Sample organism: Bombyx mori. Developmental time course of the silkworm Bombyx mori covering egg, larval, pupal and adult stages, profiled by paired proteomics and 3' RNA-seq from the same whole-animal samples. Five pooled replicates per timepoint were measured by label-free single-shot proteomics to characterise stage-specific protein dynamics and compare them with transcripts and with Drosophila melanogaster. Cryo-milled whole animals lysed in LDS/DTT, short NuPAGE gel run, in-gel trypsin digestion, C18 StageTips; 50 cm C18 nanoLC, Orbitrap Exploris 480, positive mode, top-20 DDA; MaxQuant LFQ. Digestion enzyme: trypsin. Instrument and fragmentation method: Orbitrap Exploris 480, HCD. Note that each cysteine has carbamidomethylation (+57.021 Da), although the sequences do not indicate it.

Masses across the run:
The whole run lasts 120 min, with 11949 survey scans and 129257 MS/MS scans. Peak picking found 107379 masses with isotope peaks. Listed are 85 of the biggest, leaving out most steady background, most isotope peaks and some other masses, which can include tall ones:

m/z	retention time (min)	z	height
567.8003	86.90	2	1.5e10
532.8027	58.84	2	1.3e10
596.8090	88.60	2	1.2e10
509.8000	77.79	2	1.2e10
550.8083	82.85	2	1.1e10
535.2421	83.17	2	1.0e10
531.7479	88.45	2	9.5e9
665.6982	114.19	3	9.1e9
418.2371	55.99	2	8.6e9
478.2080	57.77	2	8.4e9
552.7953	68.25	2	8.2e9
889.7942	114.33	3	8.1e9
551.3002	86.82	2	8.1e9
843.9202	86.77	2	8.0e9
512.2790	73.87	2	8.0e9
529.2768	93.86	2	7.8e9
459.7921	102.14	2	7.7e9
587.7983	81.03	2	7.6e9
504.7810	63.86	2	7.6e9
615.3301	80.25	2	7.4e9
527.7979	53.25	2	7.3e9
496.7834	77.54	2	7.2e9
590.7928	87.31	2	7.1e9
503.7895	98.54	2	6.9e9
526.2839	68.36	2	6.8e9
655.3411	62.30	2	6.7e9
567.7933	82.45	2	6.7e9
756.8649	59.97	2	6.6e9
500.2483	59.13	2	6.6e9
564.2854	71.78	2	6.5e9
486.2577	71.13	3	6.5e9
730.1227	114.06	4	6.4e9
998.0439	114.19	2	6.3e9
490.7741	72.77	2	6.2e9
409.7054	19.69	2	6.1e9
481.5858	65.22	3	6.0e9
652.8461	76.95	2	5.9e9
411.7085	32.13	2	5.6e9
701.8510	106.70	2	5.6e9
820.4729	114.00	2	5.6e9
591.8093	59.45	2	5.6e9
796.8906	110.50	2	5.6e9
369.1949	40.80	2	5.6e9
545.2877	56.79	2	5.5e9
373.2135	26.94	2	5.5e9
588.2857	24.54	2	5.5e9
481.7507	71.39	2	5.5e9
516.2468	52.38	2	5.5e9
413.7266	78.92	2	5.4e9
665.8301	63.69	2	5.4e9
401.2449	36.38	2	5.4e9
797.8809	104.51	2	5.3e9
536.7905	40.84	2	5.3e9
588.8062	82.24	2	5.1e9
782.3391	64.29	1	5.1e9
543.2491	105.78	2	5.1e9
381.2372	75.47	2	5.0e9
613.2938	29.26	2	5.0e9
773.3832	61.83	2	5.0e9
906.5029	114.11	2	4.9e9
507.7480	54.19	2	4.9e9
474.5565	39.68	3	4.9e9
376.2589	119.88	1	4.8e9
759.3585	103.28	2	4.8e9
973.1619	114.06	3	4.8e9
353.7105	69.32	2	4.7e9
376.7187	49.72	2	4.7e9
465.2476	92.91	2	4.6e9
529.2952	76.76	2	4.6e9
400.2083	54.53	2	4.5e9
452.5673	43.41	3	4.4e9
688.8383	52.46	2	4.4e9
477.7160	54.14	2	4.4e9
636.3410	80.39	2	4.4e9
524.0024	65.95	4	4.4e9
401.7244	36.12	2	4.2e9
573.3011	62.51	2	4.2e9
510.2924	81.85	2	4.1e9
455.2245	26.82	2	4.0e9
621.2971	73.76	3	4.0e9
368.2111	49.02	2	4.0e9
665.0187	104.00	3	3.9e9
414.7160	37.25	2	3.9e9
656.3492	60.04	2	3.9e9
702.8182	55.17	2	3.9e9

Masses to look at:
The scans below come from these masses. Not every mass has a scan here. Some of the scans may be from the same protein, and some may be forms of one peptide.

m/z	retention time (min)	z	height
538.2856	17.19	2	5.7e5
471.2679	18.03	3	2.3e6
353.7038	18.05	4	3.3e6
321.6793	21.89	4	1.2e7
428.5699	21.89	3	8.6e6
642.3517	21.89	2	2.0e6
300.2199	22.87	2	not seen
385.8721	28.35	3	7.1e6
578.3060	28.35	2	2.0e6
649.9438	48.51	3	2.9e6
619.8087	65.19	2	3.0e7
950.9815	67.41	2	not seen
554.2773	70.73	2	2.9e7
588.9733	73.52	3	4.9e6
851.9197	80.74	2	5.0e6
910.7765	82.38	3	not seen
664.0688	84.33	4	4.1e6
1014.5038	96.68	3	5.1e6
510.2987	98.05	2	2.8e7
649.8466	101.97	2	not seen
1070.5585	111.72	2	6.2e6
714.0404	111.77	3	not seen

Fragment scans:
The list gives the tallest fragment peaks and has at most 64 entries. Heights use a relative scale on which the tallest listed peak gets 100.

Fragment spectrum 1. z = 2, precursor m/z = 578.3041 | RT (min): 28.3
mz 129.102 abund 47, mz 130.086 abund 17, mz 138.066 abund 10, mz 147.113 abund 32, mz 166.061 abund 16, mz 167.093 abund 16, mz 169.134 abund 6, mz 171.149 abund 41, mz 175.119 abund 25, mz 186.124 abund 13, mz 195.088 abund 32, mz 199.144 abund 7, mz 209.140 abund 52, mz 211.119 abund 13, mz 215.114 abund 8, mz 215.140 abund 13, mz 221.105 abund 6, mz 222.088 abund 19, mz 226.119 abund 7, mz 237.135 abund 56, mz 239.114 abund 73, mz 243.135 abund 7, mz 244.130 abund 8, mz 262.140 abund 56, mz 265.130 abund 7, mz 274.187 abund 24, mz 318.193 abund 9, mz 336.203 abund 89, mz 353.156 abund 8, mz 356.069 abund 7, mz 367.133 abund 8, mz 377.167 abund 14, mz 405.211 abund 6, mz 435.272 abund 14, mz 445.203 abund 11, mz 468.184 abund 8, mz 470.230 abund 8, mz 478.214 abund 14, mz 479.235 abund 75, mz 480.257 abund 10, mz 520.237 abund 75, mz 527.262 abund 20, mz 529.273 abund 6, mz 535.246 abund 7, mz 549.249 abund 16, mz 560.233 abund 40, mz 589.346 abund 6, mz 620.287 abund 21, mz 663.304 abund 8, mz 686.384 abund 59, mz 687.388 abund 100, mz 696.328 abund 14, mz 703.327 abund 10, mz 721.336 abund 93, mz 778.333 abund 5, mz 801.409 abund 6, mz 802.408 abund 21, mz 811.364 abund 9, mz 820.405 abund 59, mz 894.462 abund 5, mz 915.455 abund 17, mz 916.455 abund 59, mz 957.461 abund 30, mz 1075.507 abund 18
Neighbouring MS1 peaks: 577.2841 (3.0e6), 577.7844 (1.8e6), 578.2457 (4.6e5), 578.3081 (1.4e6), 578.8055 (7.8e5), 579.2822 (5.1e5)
Candidate sequences:
1. VVHVTAATDDK, probability 0.99
Interpreted peaks:
y1-H2O	129.102
y1-NH3	130.086
y1	147.113
a2	171.149
b2	199.144
internal VH-CO	209.140
internal VH	237.135
y2-H2O	244.130
y2	262.140
b3-H2O	318.193
b3	336.203
y3	377.167
b4	435.272
y9-H2O(2+)	470.230
y4	478.214
y9(2+)	479.235
y5	549.249
b6-H2O	589.346
y6	620.287
y7-H2O	703.327
y7	721.336
y8	820.405
b9	894.462
y9	957.461

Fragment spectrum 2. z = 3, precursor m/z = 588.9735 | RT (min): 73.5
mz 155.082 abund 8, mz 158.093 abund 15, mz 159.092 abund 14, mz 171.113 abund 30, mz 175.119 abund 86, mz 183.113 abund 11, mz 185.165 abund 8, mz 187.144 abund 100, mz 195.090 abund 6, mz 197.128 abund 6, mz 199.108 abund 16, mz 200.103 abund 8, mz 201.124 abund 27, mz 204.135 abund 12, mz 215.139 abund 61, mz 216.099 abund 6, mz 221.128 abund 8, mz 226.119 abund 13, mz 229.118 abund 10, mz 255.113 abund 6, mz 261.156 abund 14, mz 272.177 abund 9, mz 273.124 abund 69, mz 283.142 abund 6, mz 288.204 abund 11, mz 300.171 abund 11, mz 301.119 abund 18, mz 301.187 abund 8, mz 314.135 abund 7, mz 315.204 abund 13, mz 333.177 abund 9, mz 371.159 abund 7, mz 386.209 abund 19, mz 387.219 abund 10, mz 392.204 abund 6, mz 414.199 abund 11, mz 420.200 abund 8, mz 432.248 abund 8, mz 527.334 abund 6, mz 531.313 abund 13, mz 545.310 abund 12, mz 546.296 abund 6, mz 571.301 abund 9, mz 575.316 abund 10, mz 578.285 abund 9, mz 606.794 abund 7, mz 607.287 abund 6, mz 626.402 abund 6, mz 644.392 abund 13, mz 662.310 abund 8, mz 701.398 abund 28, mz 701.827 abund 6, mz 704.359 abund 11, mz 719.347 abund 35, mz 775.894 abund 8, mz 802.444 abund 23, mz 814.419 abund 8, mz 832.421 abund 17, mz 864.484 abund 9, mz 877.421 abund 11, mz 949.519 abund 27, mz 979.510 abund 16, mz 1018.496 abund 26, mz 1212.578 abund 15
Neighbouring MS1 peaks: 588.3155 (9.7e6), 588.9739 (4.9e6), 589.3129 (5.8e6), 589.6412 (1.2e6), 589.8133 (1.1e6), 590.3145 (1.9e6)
Candidate sequences:
1. TLLPQGHWQEGETLR, probability 0.99
Interpreted peaks:
y1-NH3	158.093
Imm-W	159.092
y1	175.119
a2	187.144
internal GH	195.090
b2-H2O	197.128
b2	215.139
internal PQ	226.119
internal PQG	283.142
y2	288.204
internal PQGH	420.200
y5	575.316
y9(2+)	578.285
y10(2+)	606.794
y11-NH3(2+)	662.310
y6	704.359
y12(2+)	719.347
y13(2+)	775.894
y7	832.421
y8	1018.496
y10	1212.578

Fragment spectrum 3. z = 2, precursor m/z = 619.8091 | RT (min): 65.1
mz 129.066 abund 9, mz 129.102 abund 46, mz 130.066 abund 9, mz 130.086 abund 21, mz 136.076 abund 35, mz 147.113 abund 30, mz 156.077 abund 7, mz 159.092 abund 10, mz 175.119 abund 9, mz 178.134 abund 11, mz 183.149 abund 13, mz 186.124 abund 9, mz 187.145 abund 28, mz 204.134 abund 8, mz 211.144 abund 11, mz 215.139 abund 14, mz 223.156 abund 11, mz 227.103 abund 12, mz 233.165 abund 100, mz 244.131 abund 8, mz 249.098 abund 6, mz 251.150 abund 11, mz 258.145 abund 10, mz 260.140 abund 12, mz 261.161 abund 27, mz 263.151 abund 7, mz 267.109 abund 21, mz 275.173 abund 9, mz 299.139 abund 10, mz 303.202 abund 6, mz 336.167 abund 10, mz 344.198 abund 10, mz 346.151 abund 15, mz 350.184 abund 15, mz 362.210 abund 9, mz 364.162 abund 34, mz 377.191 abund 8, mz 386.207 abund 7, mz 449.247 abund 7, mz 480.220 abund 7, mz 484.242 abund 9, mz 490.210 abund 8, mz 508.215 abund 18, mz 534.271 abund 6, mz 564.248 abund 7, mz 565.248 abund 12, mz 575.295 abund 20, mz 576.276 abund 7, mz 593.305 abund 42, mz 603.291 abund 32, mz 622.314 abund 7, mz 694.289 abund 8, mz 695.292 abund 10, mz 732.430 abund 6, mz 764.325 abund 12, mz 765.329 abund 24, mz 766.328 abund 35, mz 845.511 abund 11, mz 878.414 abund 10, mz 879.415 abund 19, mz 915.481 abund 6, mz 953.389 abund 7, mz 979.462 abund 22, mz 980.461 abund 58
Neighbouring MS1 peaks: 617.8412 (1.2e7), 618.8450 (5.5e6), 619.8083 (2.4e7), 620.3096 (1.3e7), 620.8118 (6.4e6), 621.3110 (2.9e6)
Candidate sequences:
1. FITLAECEQK, probability 0.99
Interpreted peaks:
y1-H2O	129.102
y1-NH3	130.086
y1	147.113
a2	233.165
y2-NH3	258.145
b2	261.161
y2	275.173
b3-H2O	344.198
b3	362.210
y3-H2O	386.207
y4	564.248
y6	764.325

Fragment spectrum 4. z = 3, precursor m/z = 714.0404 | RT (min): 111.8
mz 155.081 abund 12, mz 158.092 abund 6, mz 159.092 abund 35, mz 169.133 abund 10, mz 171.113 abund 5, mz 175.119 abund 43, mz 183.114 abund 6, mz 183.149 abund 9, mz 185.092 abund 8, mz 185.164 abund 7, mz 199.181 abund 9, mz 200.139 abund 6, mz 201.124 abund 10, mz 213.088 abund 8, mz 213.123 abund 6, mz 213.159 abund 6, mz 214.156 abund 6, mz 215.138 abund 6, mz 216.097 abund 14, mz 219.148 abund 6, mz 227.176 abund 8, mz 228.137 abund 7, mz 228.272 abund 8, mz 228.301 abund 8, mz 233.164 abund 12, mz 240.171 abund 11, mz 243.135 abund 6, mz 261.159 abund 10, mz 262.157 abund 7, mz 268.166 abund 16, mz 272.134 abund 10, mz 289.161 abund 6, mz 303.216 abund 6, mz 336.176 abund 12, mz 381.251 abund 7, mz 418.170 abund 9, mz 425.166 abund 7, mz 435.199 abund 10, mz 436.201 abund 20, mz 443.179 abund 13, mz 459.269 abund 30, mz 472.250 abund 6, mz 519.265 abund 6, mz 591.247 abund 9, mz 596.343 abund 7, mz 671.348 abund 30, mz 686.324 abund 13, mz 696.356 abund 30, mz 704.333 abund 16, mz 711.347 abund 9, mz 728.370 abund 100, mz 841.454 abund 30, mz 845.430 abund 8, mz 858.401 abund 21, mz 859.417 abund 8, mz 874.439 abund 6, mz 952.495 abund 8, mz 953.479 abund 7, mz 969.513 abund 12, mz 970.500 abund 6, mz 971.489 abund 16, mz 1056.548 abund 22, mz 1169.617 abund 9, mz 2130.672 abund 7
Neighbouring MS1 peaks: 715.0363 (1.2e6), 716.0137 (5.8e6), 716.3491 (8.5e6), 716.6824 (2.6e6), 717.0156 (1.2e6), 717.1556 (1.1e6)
Candidate sequences:
1. QTTEMLPGILSQLGPDGLNR, probability 0.99
Interpreted peaks:
internal PG	155.081
y1-NH3	158.092
internal GI	171.113
y1	175.119
internal LS-H2O	183.114
internal IL-CO	199.181
internal LN-CO	200.139
internal LS	201.124
b2-NH3	213.088
internal SQ	216.097
internal IL	227.176
internal LN	228.137
internal LPG	268.166
y2-NH3	272.134
y2	289.161
y6(2+)	336.176
internal LPGI	381.251
b4-NH3	443.179
y4	459.269
b5	591.247
internal PGILSQ	596.343
y6	671.348
b6-H2O	686.324
b6	704.333
y7-NH3	711.347
y7	728.370
y8	841.454
b8	858.401
y9-NH3	952.495
b9-H2O	953.479
y9	969.513
b9	971.489
y10	1056.548
y11	1169.617

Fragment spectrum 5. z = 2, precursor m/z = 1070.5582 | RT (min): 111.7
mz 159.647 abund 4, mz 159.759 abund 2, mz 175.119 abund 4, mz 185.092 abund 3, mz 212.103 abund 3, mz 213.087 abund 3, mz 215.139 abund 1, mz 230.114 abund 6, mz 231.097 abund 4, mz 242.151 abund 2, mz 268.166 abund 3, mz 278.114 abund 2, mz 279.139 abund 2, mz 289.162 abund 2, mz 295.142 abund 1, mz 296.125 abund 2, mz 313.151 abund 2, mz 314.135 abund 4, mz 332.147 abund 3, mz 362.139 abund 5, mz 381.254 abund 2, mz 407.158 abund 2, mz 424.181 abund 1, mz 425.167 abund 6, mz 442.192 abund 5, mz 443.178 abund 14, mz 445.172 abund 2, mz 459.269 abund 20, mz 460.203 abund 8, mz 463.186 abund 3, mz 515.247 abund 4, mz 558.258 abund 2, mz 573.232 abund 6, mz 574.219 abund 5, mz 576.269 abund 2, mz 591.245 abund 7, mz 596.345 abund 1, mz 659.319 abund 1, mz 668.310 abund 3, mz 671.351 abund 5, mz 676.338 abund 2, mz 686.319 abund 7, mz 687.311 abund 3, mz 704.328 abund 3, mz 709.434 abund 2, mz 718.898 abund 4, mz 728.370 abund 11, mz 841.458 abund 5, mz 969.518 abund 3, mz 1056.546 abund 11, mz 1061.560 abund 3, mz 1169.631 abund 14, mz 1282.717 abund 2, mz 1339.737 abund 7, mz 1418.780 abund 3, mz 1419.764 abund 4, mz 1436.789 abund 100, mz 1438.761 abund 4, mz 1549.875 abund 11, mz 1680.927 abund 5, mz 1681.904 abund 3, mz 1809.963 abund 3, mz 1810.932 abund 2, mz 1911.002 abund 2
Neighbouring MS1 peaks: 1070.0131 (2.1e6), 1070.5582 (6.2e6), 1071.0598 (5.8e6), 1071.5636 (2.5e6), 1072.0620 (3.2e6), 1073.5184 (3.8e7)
Same neutral mass as scan 4, at another charge and at about the same time. Shared peaks include that scan's y2, y4, y6, y7, y8, y9, y10 and y11.
Candidate sequences:
1. QTTEMLPGILSQLGPDGLNR, probability 0.99
Interpreted peaks:
y1	175.119
b2-H2O	212.103
b2-NH3	213.087
b2	230.114
internal TE	231.097
internal QL	242.151
internal LPG	268.166
y2	289.162
b3-H2O	313.151
b3-NH3	314.135
internal TTE	332.147
internal TEM	362.139
internal LPGI	381.254
b4-H2O	442.192
b4-NH3	443.178
y4	459.269
b4	460.203
internal TTEM	463.186
b5-H2O	573.232
b5-NH3	574.219
b5	591.245
internal PGILSQ	596.345
y6	671.351
a6	676.338
b6-H2O	686.319
b6-NH3	687.311
b6	704.328
y14(2+)	718.898
y7	728.370
y8	841.458
y9	969.518
y10	1056.546
parent-H2O(2+)	1061.560
y11	1169.631
y12	1282.717
y13	1339.737
y14-H2O	1418.780
y14-NH3	1419.764
y14	1436.789
y15	1549.875
y16	1680.927
y17	1809.963
y18	1911.002

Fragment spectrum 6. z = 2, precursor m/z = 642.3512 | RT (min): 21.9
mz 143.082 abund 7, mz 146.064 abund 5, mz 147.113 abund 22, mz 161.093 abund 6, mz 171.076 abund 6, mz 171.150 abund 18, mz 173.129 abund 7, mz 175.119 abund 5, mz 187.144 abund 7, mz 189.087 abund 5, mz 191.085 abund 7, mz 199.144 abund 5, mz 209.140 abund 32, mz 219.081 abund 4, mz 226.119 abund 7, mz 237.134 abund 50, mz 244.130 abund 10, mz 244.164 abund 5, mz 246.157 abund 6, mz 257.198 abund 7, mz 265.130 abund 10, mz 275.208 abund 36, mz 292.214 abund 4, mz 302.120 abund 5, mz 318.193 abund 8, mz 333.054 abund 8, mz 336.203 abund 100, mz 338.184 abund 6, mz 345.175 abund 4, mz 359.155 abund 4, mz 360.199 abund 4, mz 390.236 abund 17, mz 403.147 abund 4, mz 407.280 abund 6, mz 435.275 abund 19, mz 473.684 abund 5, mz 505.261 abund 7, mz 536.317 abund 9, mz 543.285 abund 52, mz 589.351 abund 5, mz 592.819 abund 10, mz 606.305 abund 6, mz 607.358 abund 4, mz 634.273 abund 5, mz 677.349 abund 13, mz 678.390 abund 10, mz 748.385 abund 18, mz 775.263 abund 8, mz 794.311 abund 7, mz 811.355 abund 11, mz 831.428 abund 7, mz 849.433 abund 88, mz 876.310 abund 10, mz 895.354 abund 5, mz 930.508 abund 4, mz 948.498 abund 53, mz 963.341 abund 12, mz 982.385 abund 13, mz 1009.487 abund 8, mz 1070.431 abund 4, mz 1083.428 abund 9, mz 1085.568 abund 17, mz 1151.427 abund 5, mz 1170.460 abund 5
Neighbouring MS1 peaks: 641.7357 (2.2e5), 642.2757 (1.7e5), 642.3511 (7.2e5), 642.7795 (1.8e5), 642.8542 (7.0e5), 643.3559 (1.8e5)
Relative to scan 1, this peptide measures about 128.09 Da heavier. The peaks in common include scan 1's b2, b3, b4 and y1. Moved by the same mass: scan 1's y2 to 390.236 (y3 here), y3 to 505.261 (y4 here), y4 to 606.305 (y5 here), y5 to 677.349 (y6 here), y6 to 748.385 (y7 here).
Candidate sequences:
1. VVHVTAATDDKK, probability 0.99
Interpreted peaks:
internal AA	143.082
y1	147.113
a2	171.150
b2	199.144
internal VH-CO	209.140
internal VH	237.134
internal DK	244.130
y2-H2O	257.198
y2	275.208
b3-H2O	318.193
b3	336.203
internal HVT	338.184
internal TAAT	345.175
internal DDK	359.155
y3	390.236
internal ATDD	403.147
a4	407.280
b4	435.275
y4	505.261
b5	536.317
y10(2+)	543.285
b6-H2O	589.351
y11(2+)	592.819
y5	606.305
b6	607.358
y6	677.349
b7	678.390
y7	748.385
y8-H2O	831.428
y8	849.433
y9	948.498
b10	1009.487
y10	1085.568

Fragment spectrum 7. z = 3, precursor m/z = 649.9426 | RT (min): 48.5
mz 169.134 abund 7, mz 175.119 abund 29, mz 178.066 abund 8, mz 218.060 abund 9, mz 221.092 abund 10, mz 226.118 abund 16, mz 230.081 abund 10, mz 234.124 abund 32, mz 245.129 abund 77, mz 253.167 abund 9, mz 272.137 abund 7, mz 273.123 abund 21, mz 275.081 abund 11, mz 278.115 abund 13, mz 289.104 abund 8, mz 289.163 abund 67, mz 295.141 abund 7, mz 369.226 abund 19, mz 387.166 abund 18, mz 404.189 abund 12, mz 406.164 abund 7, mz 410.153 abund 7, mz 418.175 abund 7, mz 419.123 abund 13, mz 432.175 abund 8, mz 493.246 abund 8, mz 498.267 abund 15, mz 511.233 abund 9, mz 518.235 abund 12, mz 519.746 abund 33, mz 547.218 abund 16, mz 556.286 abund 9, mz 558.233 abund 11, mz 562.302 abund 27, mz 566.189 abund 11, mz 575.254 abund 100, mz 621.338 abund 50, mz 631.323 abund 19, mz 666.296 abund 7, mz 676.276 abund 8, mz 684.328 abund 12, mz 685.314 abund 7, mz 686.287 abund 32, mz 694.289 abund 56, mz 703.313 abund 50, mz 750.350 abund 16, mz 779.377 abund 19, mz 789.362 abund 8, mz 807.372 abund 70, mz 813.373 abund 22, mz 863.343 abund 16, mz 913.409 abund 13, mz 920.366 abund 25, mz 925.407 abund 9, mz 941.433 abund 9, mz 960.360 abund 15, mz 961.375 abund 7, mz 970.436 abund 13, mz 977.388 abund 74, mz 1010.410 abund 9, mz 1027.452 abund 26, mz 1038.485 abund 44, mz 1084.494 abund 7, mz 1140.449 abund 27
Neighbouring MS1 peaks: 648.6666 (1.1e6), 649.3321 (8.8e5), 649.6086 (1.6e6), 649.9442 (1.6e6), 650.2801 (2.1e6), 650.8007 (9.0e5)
Candidate sequences:
1. KCEEFIYGGCQGNDNR isolated at M+1, probability 0.99
Interpreted peaks:
y1	175.119
internal GC	218.060
internal YG	221.092
y2-NH3	272.137
internal GGC	275.081
internal YGG	278.115
y2	289.163
y3-NH3	387.166
y3	404.189
internal EEF	406.164
b3	418.175
internal CEE	419.123
y7(2+)	432.175
y4	518.235
b4	547.218
y5-NH3	558.233
internal CEEF	566.189
y5	575.254
a5	666.296
b5-H2O	676.276
y6-NH3	686.287
b5	694.289
y6	703.313
a6	779.377
b6-H2O	789.362
b6	807.372
y7	863.343
y8	920.366
y9-NH3	960.360
b7	970.436
y9	977.388
b8	1027.452
y10	1140.449

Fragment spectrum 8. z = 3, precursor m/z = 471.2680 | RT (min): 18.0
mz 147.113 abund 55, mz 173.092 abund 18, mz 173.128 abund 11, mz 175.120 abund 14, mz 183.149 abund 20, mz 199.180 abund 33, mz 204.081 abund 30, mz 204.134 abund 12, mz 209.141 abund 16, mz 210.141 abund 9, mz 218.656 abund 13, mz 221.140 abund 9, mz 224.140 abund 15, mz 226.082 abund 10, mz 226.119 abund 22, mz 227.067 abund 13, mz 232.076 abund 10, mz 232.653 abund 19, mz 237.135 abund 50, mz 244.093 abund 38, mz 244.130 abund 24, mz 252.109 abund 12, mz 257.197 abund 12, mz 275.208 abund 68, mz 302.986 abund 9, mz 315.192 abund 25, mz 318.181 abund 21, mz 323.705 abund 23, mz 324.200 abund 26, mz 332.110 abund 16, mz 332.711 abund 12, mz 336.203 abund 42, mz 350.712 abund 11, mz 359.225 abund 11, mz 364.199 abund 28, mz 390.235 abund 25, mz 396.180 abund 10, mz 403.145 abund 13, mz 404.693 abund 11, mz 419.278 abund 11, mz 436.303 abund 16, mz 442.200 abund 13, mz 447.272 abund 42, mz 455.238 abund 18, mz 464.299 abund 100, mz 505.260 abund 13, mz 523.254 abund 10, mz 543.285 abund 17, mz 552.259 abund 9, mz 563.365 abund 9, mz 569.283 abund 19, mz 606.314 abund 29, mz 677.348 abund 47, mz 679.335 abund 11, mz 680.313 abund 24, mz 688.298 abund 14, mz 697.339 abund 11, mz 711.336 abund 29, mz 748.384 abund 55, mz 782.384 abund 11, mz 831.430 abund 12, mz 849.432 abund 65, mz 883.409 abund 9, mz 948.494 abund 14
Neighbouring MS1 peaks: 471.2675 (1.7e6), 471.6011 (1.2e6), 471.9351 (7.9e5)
Relative to scan 6, the neutral mass is about 128.09 Da heavier. Shared peaks include that scan's y3, y4, y5, y6, y7, y8, y9 and y10(2+). Moved by the same mass: that scan's b3 to 464.299 (b4 here), b4 to 563.365 (b5 here).
Candidate sequences:
1. KVVHVTAATDDKK, probability 0.99
Interpreted peaks:
y1	147.113
internal TA	173.092
internal VH-CO	209.141
b4-NH3(2+)	224.140
b4(2+)	232.653
internal VH	237.135
y4-H2O(2+)	244.130
y2-H2O	257.197
y2	275.208
b6-H2O(2+)	323.705
b6-NH3(2+)	324.200
internal TDD	332.110
b6(2+)	332.711
internal VVH	336.203
b7-H2O(2+)	359.225
y3	390.235
internal ATDD	403.145
a4	436.303
b4-NH3	447.272
b4	464.299
y4	505.260
y10(2+)	543.285
b5	563.365
y5	606.314
y6	677.348
y7	748.384
y8-H2O	831.430
y8	849.432
y9	948.494

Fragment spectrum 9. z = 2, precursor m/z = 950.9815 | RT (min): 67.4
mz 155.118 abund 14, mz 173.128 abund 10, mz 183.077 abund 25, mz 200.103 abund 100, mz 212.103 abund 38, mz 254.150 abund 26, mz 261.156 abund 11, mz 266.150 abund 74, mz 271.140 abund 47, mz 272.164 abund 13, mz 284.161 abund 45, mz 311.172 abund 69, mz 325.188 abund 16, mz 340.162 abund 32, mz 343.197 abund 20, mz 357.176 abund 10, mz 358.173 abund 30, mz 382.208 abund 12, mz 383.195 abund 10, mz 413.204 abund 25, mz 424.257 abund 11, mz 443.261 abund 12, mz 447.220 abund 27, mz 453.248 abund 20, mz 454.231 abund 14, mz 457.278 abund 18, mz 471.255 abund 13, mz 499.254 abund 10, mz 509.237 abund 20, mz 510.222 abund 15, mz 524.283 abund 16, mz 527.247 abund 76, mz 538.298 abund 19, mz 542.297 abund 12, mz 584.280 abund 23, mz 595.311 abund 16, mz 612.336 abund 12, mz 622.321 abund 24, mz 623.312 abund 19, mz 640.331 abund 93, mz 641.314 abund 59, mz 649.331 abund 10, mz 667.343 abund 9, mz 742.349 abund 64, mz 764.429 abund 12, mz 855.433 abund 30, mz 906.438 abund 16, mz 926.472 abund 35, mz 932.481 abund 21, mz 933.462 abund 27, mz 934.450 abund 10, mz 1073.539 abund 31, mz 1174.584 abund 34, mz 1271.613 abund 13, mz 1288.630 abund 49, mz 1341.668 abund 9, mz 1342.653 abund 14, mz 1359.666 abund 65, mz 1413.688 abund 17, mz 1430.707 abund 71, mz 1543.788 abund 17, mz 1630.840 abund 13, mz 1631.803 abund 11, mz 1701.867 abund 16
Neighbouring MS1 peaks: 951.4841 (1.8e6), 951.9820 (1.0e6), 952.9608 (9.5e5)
Candidate sequences:
1. AQASLAANTFAITGHGENK, probability 0.99
Interpreted peaks:
b2-NH3	183.077
b2	200.103
y2	261.156
b3	271.140
b4-H2O	340.162
internal ASLA	343.197
b4	358.173
a5	443.261
y4	447.220
b5-H2O	453.248
b5-NH3	454.231
b5	471.255
b6-H2O	524.283
b6	542.297
y5	584.280
y7	742.349
y8	855.433
y9	926.472
y10	1073.539
y11	1174.584
y12-NH3	1271.613
y12	1288.630
y13-H2O	1341.668
y13	1359.666
y14-NH3	1413.688
y14	1430.707
y15	1543.788
y17	1701.867

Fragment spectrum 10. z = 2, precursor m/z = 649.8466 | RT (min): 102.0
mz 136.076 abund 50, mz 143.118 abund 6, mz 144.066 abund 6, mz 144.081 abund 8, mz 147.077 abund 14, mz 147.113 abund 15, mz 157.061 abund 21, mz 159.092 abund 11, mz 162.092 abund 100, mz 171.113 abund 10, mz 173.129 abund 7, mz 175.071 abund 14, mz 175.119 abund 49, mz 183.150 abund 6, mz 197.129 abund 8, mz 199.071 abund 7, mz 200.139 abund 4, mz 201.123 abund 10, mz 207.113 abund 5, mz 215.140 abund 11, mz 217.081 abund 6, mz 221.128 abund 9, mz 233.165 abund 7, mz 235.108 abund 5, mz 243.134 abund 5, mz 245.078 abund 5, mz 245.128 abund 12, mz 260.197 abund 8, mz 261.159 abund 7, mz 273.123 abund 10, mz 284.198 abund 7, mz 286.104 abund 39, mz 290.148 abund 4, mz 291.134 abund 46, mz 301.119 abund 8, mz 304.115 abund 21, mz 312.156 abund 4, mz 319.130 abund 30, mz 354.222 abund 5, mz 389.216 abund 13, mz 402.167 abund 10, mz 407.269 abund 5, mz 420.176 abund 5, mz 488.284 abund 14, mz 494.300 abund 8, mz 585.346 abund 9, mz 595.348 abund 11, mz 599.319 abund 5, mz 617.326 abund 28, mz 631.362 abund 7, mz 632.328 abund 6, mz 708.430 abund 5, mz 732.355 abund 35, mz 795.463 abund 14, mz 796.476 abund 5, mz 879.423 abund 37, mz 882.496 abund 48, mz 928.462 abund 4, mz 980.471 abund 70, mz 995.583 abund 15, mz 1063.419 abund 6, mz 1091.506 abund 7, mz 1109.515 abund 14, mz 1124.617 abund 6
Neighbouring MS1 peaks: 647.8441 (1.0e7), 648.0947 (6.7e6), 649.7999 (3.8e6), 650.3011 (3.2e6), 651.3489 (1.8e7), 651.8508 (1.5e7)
Candidate sequences:
1. SSEISSLTSFLK, probability 0.99
Interpreted peaks:
a2	147.077
y1	147.113
b2-H2O	157.061
b2	175.071
y2	260.197
b3-H2O	286.104
b3	304.115
y3	407.269
y4	494.300
y5	595.348
y6	708.430
y7	795.463
y8	882.496
y9	995.583
y10	1124.617

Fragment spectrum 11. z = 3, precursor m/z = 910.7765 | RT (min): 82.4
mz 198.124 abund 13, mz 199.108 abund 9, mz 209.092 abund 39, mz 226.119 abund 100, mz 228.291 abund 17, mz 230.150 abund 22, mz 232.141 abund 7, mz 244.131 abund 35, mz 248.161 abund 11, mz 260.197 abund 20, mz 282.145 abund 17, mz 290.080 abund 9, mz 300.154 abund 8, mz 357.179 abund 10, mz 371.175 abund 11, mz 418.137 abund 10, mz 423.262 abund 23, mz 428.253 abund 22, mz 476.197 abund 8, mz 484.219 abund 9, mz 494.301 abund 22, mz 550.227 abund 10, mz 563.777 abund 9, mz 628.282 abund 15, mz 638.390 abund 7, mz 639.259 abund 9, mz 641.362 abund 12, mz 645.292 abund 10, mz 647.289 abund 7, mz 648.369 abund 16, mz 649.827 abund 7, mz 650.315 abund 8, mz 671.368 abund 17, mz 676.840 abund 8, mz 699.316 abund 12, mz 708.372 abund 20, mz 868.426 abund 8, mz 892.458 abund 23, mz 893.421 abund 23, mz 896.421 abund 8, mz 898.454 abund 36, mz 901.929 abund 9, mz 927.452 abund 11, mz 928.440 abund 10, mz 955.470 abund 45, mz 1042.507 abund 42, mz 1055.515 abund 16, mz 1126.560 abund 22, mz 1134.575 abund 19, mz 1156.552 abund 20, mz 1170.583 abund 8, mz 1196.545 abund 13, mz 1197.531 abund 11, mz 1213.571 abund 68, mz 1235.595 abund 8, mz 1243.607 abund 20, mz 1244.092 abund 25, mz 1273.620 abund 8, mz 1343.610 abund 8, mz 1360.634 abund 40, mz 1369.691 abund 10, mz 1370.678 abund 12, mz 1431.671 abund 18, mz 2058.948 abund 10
Candidate sequences:
1. DKPTTKPICEQAFGNSGPCFAYIK isolated at M+1, probability 0.99
Interpreted peaks:
internal PT	199.108
b2-H2O	226.119
internal TK	230.150
b2	244.131
y2	260.197
internal PTT-H2O	282.145
internal CE	290.080
internal PTT	300.154
internal PIC	371.175
internal CEQ	418.137
y3	423.262
internal KPTT	428.253
internal PCFA	476.197
y4	494.301
internal PICEQ	628.282
internal PTTKPI	638.390
internal PCFAY	639.259
y5	641.362
b11(2+)	649.827
b6	671.368
b12-NH3(2+)	676.840
internal PICEQA	699.316
y7	898.454
y8	955.470
y9	1042.507
y10	1156.552
b10	1170.583
y11-NH3	1196.545
y11	1213.571
y22(2+)	1243.607
y12-NH3	1343.610
y12	1360.634
b12	1369.691
y13	1431.671
y18	2058.948

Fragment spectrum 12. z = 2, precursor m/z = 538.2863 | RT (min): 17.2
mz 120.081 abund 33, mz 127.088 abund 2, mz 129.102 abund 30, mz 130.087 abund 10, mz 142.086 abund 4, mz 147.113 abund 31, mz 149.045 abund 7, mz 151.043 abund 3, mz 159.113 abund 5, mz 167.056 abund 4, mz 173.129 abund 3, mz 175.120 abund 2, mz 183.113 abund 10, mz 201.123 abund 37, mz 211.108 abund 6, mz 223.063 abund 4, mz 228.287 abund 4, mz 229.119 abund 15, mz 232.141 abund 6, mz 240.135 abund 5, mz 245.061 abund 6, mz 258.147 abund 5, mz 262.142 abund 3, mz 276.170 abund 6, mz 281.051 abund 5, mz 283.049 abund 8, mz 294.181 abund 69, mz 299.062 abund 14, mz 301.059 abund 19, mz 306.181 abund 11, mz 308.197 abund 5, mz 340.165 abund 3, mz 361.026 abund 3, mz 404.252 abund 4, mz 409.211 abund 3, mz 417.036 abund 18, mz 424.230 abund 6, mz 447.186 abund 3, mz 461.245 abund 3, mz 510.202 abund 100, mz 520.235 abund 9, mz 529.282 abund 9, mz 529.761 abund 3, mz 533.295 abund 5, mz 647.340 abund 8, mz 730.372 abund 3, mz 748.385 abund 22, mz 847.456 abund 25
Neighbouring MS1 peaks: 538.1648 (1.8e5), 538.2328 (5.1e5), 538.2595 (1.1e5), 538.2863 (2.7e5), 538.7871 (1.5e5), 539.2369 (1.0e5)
Candidate sequences:
1. EVVTNEKEK, probability 0.98
Interpreted peaks:
y1-H2O	129.102
y1-NH3	130.087
y1	147.113
a2	201.123
b2-H2O	211.108
b2	229.119
y2-H2O	258.147
y3	404.252
y7(2+)	424.230
parent-H2O(2+)	529.282
y4	533.295
y5	647.340
y6-H2O	730.372
y6	748.385
y7	847.456

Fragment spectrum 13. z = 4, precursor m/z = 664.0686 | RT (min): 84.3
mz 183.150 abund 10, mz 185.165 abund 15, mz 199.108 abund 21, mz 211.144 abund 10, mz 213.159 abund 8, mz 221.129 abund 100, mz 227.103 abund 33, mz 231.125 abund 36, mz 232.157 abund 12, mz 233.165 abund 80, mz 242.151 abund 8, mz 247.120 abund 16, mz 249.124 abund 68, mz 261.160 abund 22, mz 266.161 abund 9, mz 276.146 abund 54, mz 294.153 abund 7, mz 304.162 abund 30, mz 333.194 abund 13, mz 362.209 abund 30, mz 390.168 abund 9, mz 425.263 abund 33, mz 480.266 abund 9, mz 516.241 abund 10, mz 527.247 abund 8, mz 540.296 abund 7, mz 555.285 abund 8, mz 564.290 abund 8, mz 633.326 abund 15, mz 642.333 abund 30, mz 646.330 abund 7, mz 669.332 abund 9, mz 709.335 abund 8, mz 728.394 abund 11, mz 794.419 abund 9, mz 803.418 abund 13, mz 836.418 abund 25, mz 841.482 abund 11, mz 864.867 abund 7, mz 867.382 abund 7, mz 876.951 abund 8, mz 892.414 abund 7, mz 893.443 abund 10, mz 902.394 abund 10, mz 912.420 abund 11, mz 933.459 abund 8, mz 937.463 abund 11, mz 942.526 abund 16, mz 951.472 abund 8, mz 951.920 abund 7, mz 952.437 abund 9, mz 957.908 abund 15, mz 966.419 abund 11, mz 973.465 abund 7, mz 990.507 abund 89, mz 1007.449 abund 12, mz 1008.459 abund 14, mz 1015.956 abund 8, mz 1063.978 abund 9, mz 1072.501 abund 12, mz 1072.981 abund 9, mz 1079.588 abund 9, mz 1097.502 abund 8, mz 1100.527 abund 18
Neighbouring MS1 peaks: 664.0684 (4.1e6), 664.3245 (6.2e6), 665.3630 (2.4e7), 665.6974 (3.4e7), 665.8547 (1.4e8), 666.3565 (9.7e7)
Candidate sequences: no reliable match

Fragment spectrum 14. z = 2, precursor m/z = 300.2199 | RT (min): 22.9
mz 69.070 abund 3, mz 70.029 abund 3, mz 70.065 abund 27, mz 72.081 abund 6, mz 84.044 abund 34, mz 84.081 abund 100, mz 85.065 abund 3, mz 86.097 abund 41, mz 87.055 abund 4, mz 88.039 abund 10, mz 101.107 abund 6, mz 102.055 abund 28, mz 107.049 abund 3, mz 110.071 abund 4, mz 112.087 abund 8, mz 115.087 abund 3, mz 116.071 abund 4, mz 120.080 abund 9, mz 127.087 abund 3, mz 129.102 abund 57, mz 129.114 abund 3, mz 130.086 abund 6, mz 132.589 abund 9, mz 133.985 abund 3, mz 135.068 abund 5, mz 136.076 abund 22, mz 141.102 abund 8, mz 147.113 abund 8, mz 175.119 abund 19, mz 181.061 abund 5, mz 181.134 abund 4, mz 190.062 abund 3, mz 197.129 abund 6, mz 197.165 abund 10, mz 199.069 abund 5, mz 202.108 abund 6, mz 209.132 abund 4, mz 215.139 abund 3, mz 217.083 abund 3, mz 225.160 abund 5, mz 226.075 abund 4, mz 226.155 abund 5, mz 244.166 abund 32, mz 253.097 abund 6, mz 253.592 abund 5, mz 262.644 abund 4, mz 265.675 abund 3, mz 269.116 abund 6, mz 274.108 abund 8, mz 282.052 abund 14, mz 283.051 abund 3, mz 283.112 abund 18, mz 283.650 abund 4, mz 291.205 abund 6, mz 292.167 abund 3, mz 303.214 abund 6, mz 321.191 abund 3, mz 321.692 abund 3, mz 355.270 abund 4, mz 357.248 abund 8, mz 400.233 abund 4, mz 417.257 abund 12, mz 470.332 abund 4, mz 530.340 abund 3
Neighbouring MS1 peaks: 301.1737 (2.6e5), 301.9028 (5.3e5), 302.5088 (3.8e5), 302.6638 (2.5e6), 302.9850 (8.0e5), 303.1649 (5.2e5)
Candidate sequences: none found

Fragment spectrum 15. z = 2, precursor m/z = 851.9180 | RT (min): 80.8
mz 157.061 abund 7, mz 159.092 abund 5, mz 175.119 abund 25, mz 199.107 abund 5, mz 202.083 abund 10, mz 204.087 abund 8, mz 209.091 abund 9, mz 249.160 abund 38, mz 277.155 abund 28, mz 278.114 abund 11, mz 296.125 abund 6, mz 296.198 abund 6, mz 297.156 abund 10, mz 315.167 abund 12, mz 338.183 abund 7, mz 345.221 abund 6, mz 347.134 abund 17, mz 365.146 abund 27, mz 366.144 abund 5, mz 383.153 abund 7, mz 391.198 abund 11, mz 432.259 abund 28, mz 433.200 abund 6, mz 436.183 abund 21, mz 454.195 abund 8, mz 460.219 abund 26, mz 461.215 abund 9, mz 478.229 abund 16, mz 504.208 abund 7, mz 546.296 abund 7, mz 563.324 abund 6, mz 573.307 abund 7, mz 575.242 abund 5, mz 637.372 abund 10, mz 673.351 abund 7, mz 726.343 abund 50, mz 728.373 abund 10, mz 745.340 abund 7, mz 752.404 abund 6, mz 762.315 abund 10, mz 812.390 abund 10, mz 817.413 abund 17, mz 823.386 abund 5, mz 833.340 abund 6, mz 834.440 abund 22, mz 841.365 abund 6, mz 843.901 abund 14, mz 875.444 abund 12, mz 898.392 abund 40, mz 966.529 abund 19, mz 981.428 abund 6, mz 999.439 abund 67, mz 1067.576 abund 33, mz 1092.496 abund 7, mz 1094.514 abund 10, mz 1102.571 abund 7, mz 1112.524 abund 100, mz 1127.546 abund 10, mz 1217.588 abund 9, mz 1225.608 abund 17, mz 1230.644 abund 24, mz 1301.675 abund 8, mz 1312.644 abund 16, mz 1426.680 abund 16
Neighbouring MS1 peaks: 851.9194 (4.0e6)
Candidate sequences: unassigned

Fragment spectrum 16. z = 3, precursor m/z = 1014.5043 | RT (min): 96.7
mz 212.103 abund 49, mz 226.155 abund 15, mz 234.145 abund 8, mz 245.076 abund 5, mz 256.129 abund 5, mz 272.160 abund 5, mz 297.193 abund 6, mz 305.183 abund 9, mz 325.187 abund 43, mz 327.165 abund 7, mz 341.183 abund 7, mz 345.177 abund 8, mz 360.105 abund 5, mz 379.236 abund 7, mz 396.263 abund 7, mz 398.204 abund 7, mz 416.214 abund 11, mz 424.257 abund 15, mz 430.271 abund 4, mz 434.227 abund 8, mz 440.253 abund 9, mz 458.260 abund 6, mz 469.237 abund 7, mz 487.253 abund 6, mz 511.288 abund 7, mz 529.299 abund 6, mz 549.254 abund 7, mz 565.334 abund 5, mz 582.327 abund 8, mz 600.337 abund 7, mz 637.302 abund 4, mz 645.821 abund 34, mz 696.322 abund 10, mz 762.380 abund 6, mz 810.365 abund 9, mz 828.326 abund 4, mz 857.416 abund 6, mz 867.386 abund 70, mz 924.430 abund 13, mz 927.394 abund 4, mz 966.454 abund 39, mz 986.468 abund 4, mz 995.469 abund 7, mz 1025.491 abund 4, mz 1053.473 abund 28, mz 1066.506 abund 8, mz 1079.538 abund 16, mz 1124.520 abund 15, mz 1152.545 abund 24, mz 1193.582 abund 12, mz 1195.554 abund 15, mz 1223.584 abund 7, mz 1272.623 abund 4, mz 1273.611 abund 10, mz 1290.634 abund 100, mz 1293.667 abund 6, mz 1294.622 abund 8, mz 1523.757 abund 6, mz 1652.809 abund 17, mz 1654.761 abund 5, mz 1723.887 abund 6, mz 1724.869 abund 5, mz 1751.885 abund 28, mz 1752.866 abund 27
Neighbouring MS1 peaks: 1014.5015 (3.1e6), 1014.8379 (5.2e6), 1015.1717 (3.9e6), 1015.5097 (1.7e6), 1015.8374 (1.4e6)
Candidate sequences:
1. IASSVAAPKPLEEDDEVPNLVGNFDEASK, probability 0.99
Interpreted peaks:
internal PN	212.103
internal PK	226.155
y2	234.145
internal ED	245.076
b3	272.160
internal APK	297.193
y3	305.183
internal PNL	325.187
b4-H2O	341.183
internal ASSV	345.177
internal EDD	360.105
y4-H2O	416.214
internal VPNL	424.257
y4	434.227
b5-H2O	440.253
b5	458.260
b6-H2O	511.288
b6	529.299
y5	549.254
internal PKPLE	565.334
b7-H2O	582.327
b7	600.337
y12-NH3(2+)	637.302
y12(2+)	645.821
y6	696.322
b15(2+)	762.380
y7	810.365
y8	867.386
y9	966.454
y10	1079.538
y11	1193.582
y12-H2O	1272.623
y12-NH3	1273.611
y12	1290.634
b15	1523.757
b16	1652.809
a17	1723.887
b17	1751.885

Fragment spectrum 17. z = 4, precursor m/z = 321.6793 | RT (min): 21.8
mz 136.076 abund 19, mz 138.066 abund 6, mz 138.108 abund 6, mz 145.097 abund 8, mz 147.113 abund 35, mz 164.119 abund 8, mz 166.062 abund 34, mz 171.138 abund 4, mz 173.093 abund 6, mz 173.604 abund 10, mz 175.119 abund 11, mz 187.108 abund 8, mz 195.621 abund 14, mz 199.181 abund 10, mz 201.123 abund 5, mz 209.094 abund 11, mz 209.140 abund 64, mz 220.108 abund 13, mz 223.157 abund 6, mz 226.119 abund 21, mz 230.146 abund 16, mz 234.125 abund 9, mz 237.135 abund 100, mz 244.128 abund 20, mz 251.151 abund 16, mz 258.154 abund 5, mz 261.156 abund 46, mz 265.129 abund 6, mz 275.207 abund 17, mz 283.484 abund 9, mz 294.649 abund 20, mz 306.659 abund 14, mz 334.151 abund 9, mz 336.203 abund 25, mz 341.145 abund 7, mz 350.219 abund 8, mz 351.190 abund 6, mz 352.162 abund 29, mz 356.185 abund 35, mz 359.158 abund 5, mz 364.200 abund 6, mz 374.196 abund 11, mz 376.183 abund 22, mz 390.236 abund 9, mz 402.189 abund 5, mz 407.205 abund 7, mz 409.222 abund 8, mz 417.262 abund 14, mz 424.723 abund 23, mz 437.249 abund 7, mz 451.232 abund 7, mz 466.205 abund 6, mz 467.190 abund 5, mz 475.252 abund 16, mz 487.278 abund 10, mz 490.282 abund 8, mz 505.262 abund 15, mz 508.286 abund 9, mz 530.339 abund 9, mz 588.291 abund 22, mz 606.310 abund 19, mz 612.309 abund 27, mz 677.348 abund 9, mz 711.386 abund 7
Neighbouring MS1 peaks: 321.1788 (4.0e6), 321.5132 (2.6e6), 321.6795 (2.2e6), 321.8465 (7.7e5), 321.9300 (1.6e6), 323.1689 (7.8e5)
The same neutral mass as scan 6, at another charge and at about the same time. The peaks in common include scan 6's b3, y1, y2, y3, y4, y5 and y6.
Candidate sequences:
1. VVHVTAATDDKK, probability 0.95
Interpreted peaks:
y2(2+)	138.108
y1	147.113
y3-NH3(2+)	187.108
y3(2+)	195.621
y4-H2O(2+)	244.128
y2	275.207
b3	336.203
internal DDK	359.158
y3	390.236
internal HVTA	409.222
b4-H2O	417.262
internal VHVT	437.249
y4	505.262
y5	606.310
y6	677.348
Looks chimeric with: IHVHVDNK (3+), giving b2 251.151, y2 261.156, b3 350.219, y3 376.183, y4 475.252, b4 487.278, y5 612.309

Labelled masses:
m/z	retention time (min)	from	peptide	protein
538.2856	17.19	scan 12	EVVTNEKEK	Transcription factor BTF3 (A0A8R2C9N9)
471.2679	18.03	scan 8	KVVHVTAATDDKK	Transcription factor BTF3 (A0A8R2C9N9)
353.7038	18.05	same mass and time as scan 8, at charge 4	KVVHVTAATDDKK	Transcription factor BTF3 (A0A8R2C9N9)
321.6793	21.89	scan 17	VVHVTAATDDKK	Transcription factor BTF3 (A0A8R2C9N9)
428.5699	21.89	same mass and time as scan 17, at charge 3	VVHVTAATDDKK	Transcription factor BTF3 (A0A8R2C9N9)
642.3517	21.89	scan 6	VVHVTAATDDKK	Transcription factor BTF3 (A0A8R2C9N9)
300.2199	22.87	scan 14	unknown	-
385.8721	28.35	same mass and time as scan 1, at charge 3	VVHVTAATDDK	Transcription factor BTF3 (A0A8R2C9N9)
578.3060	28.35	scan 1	VVHVTAATDDK	Transcription factor BTF3 (A0A8R2C9N9)
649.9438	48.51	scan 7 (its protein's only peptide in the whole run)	KCEEFIYGGCQGNDNR isolated at M+1	Chymotrypsin inhibitor SCI-I (P10831) (rests on one peptide)
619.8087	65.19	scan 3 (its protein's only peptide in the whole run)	FITLAECEQK	Chymotrypsin inhibitor SCI-I (P10831) (rests on one peptide)
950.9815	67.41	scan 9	AQASLAANTFAITGHGENK	Transcription factor BTF3 (A0A8R2C9N9)
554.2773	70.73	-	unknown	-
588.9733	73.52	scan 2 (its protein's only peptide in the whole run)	TLLPQGHWQEGETLR	Large ribosomal subunit protein mL46 (A0A8R2G939) (rests on one peptide)
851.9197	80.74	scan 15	unknown	-
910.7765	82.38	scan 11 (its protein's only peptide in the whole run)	DKPTTKPICEQAFGNSGPCFAYIK isolated at M+1	Chymotrypsin inhibitor SCI-I (P10831) (rests on one peptide)
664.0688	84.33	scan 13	unknown	-
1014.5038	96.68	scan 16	IASSVAAPKPLEEDDEVPNLVGNFDEASK	Transcription factor BTF3 (A0A8R2C9N9)
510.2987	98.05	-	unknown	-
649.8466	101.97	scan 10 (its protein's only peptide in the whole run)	SSEISSLTSFLK	Protein wntless (A0A8R2AIM2) (rests on one peptide)
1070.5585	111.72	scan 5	QTTEMLPGILSQLGPDGLNR	Transcription factor BTF3 (A0A8R2C9N9)
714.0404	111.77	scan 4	QTTEMLPGILSQLGPDGLNR	Transcription factor BTF3 (A0A8R2C9N9)

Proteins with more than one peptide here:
- Scans 1, 4, 5, 6, 8, 9, 12, 16 and 17: 7 peptides of Transcription factor BTF3 (101747148, A0A8R2C9N9). These scans cover residues 26-38, 74-112, 116-144 and 149-157 of its 174 residues.
- Scans 3, 7 and 11: 3 peptides of Chymotrypsin inhibitor SCI-I (P10831). These scans cover residues 1-24 and 34-59 of its 62 residues.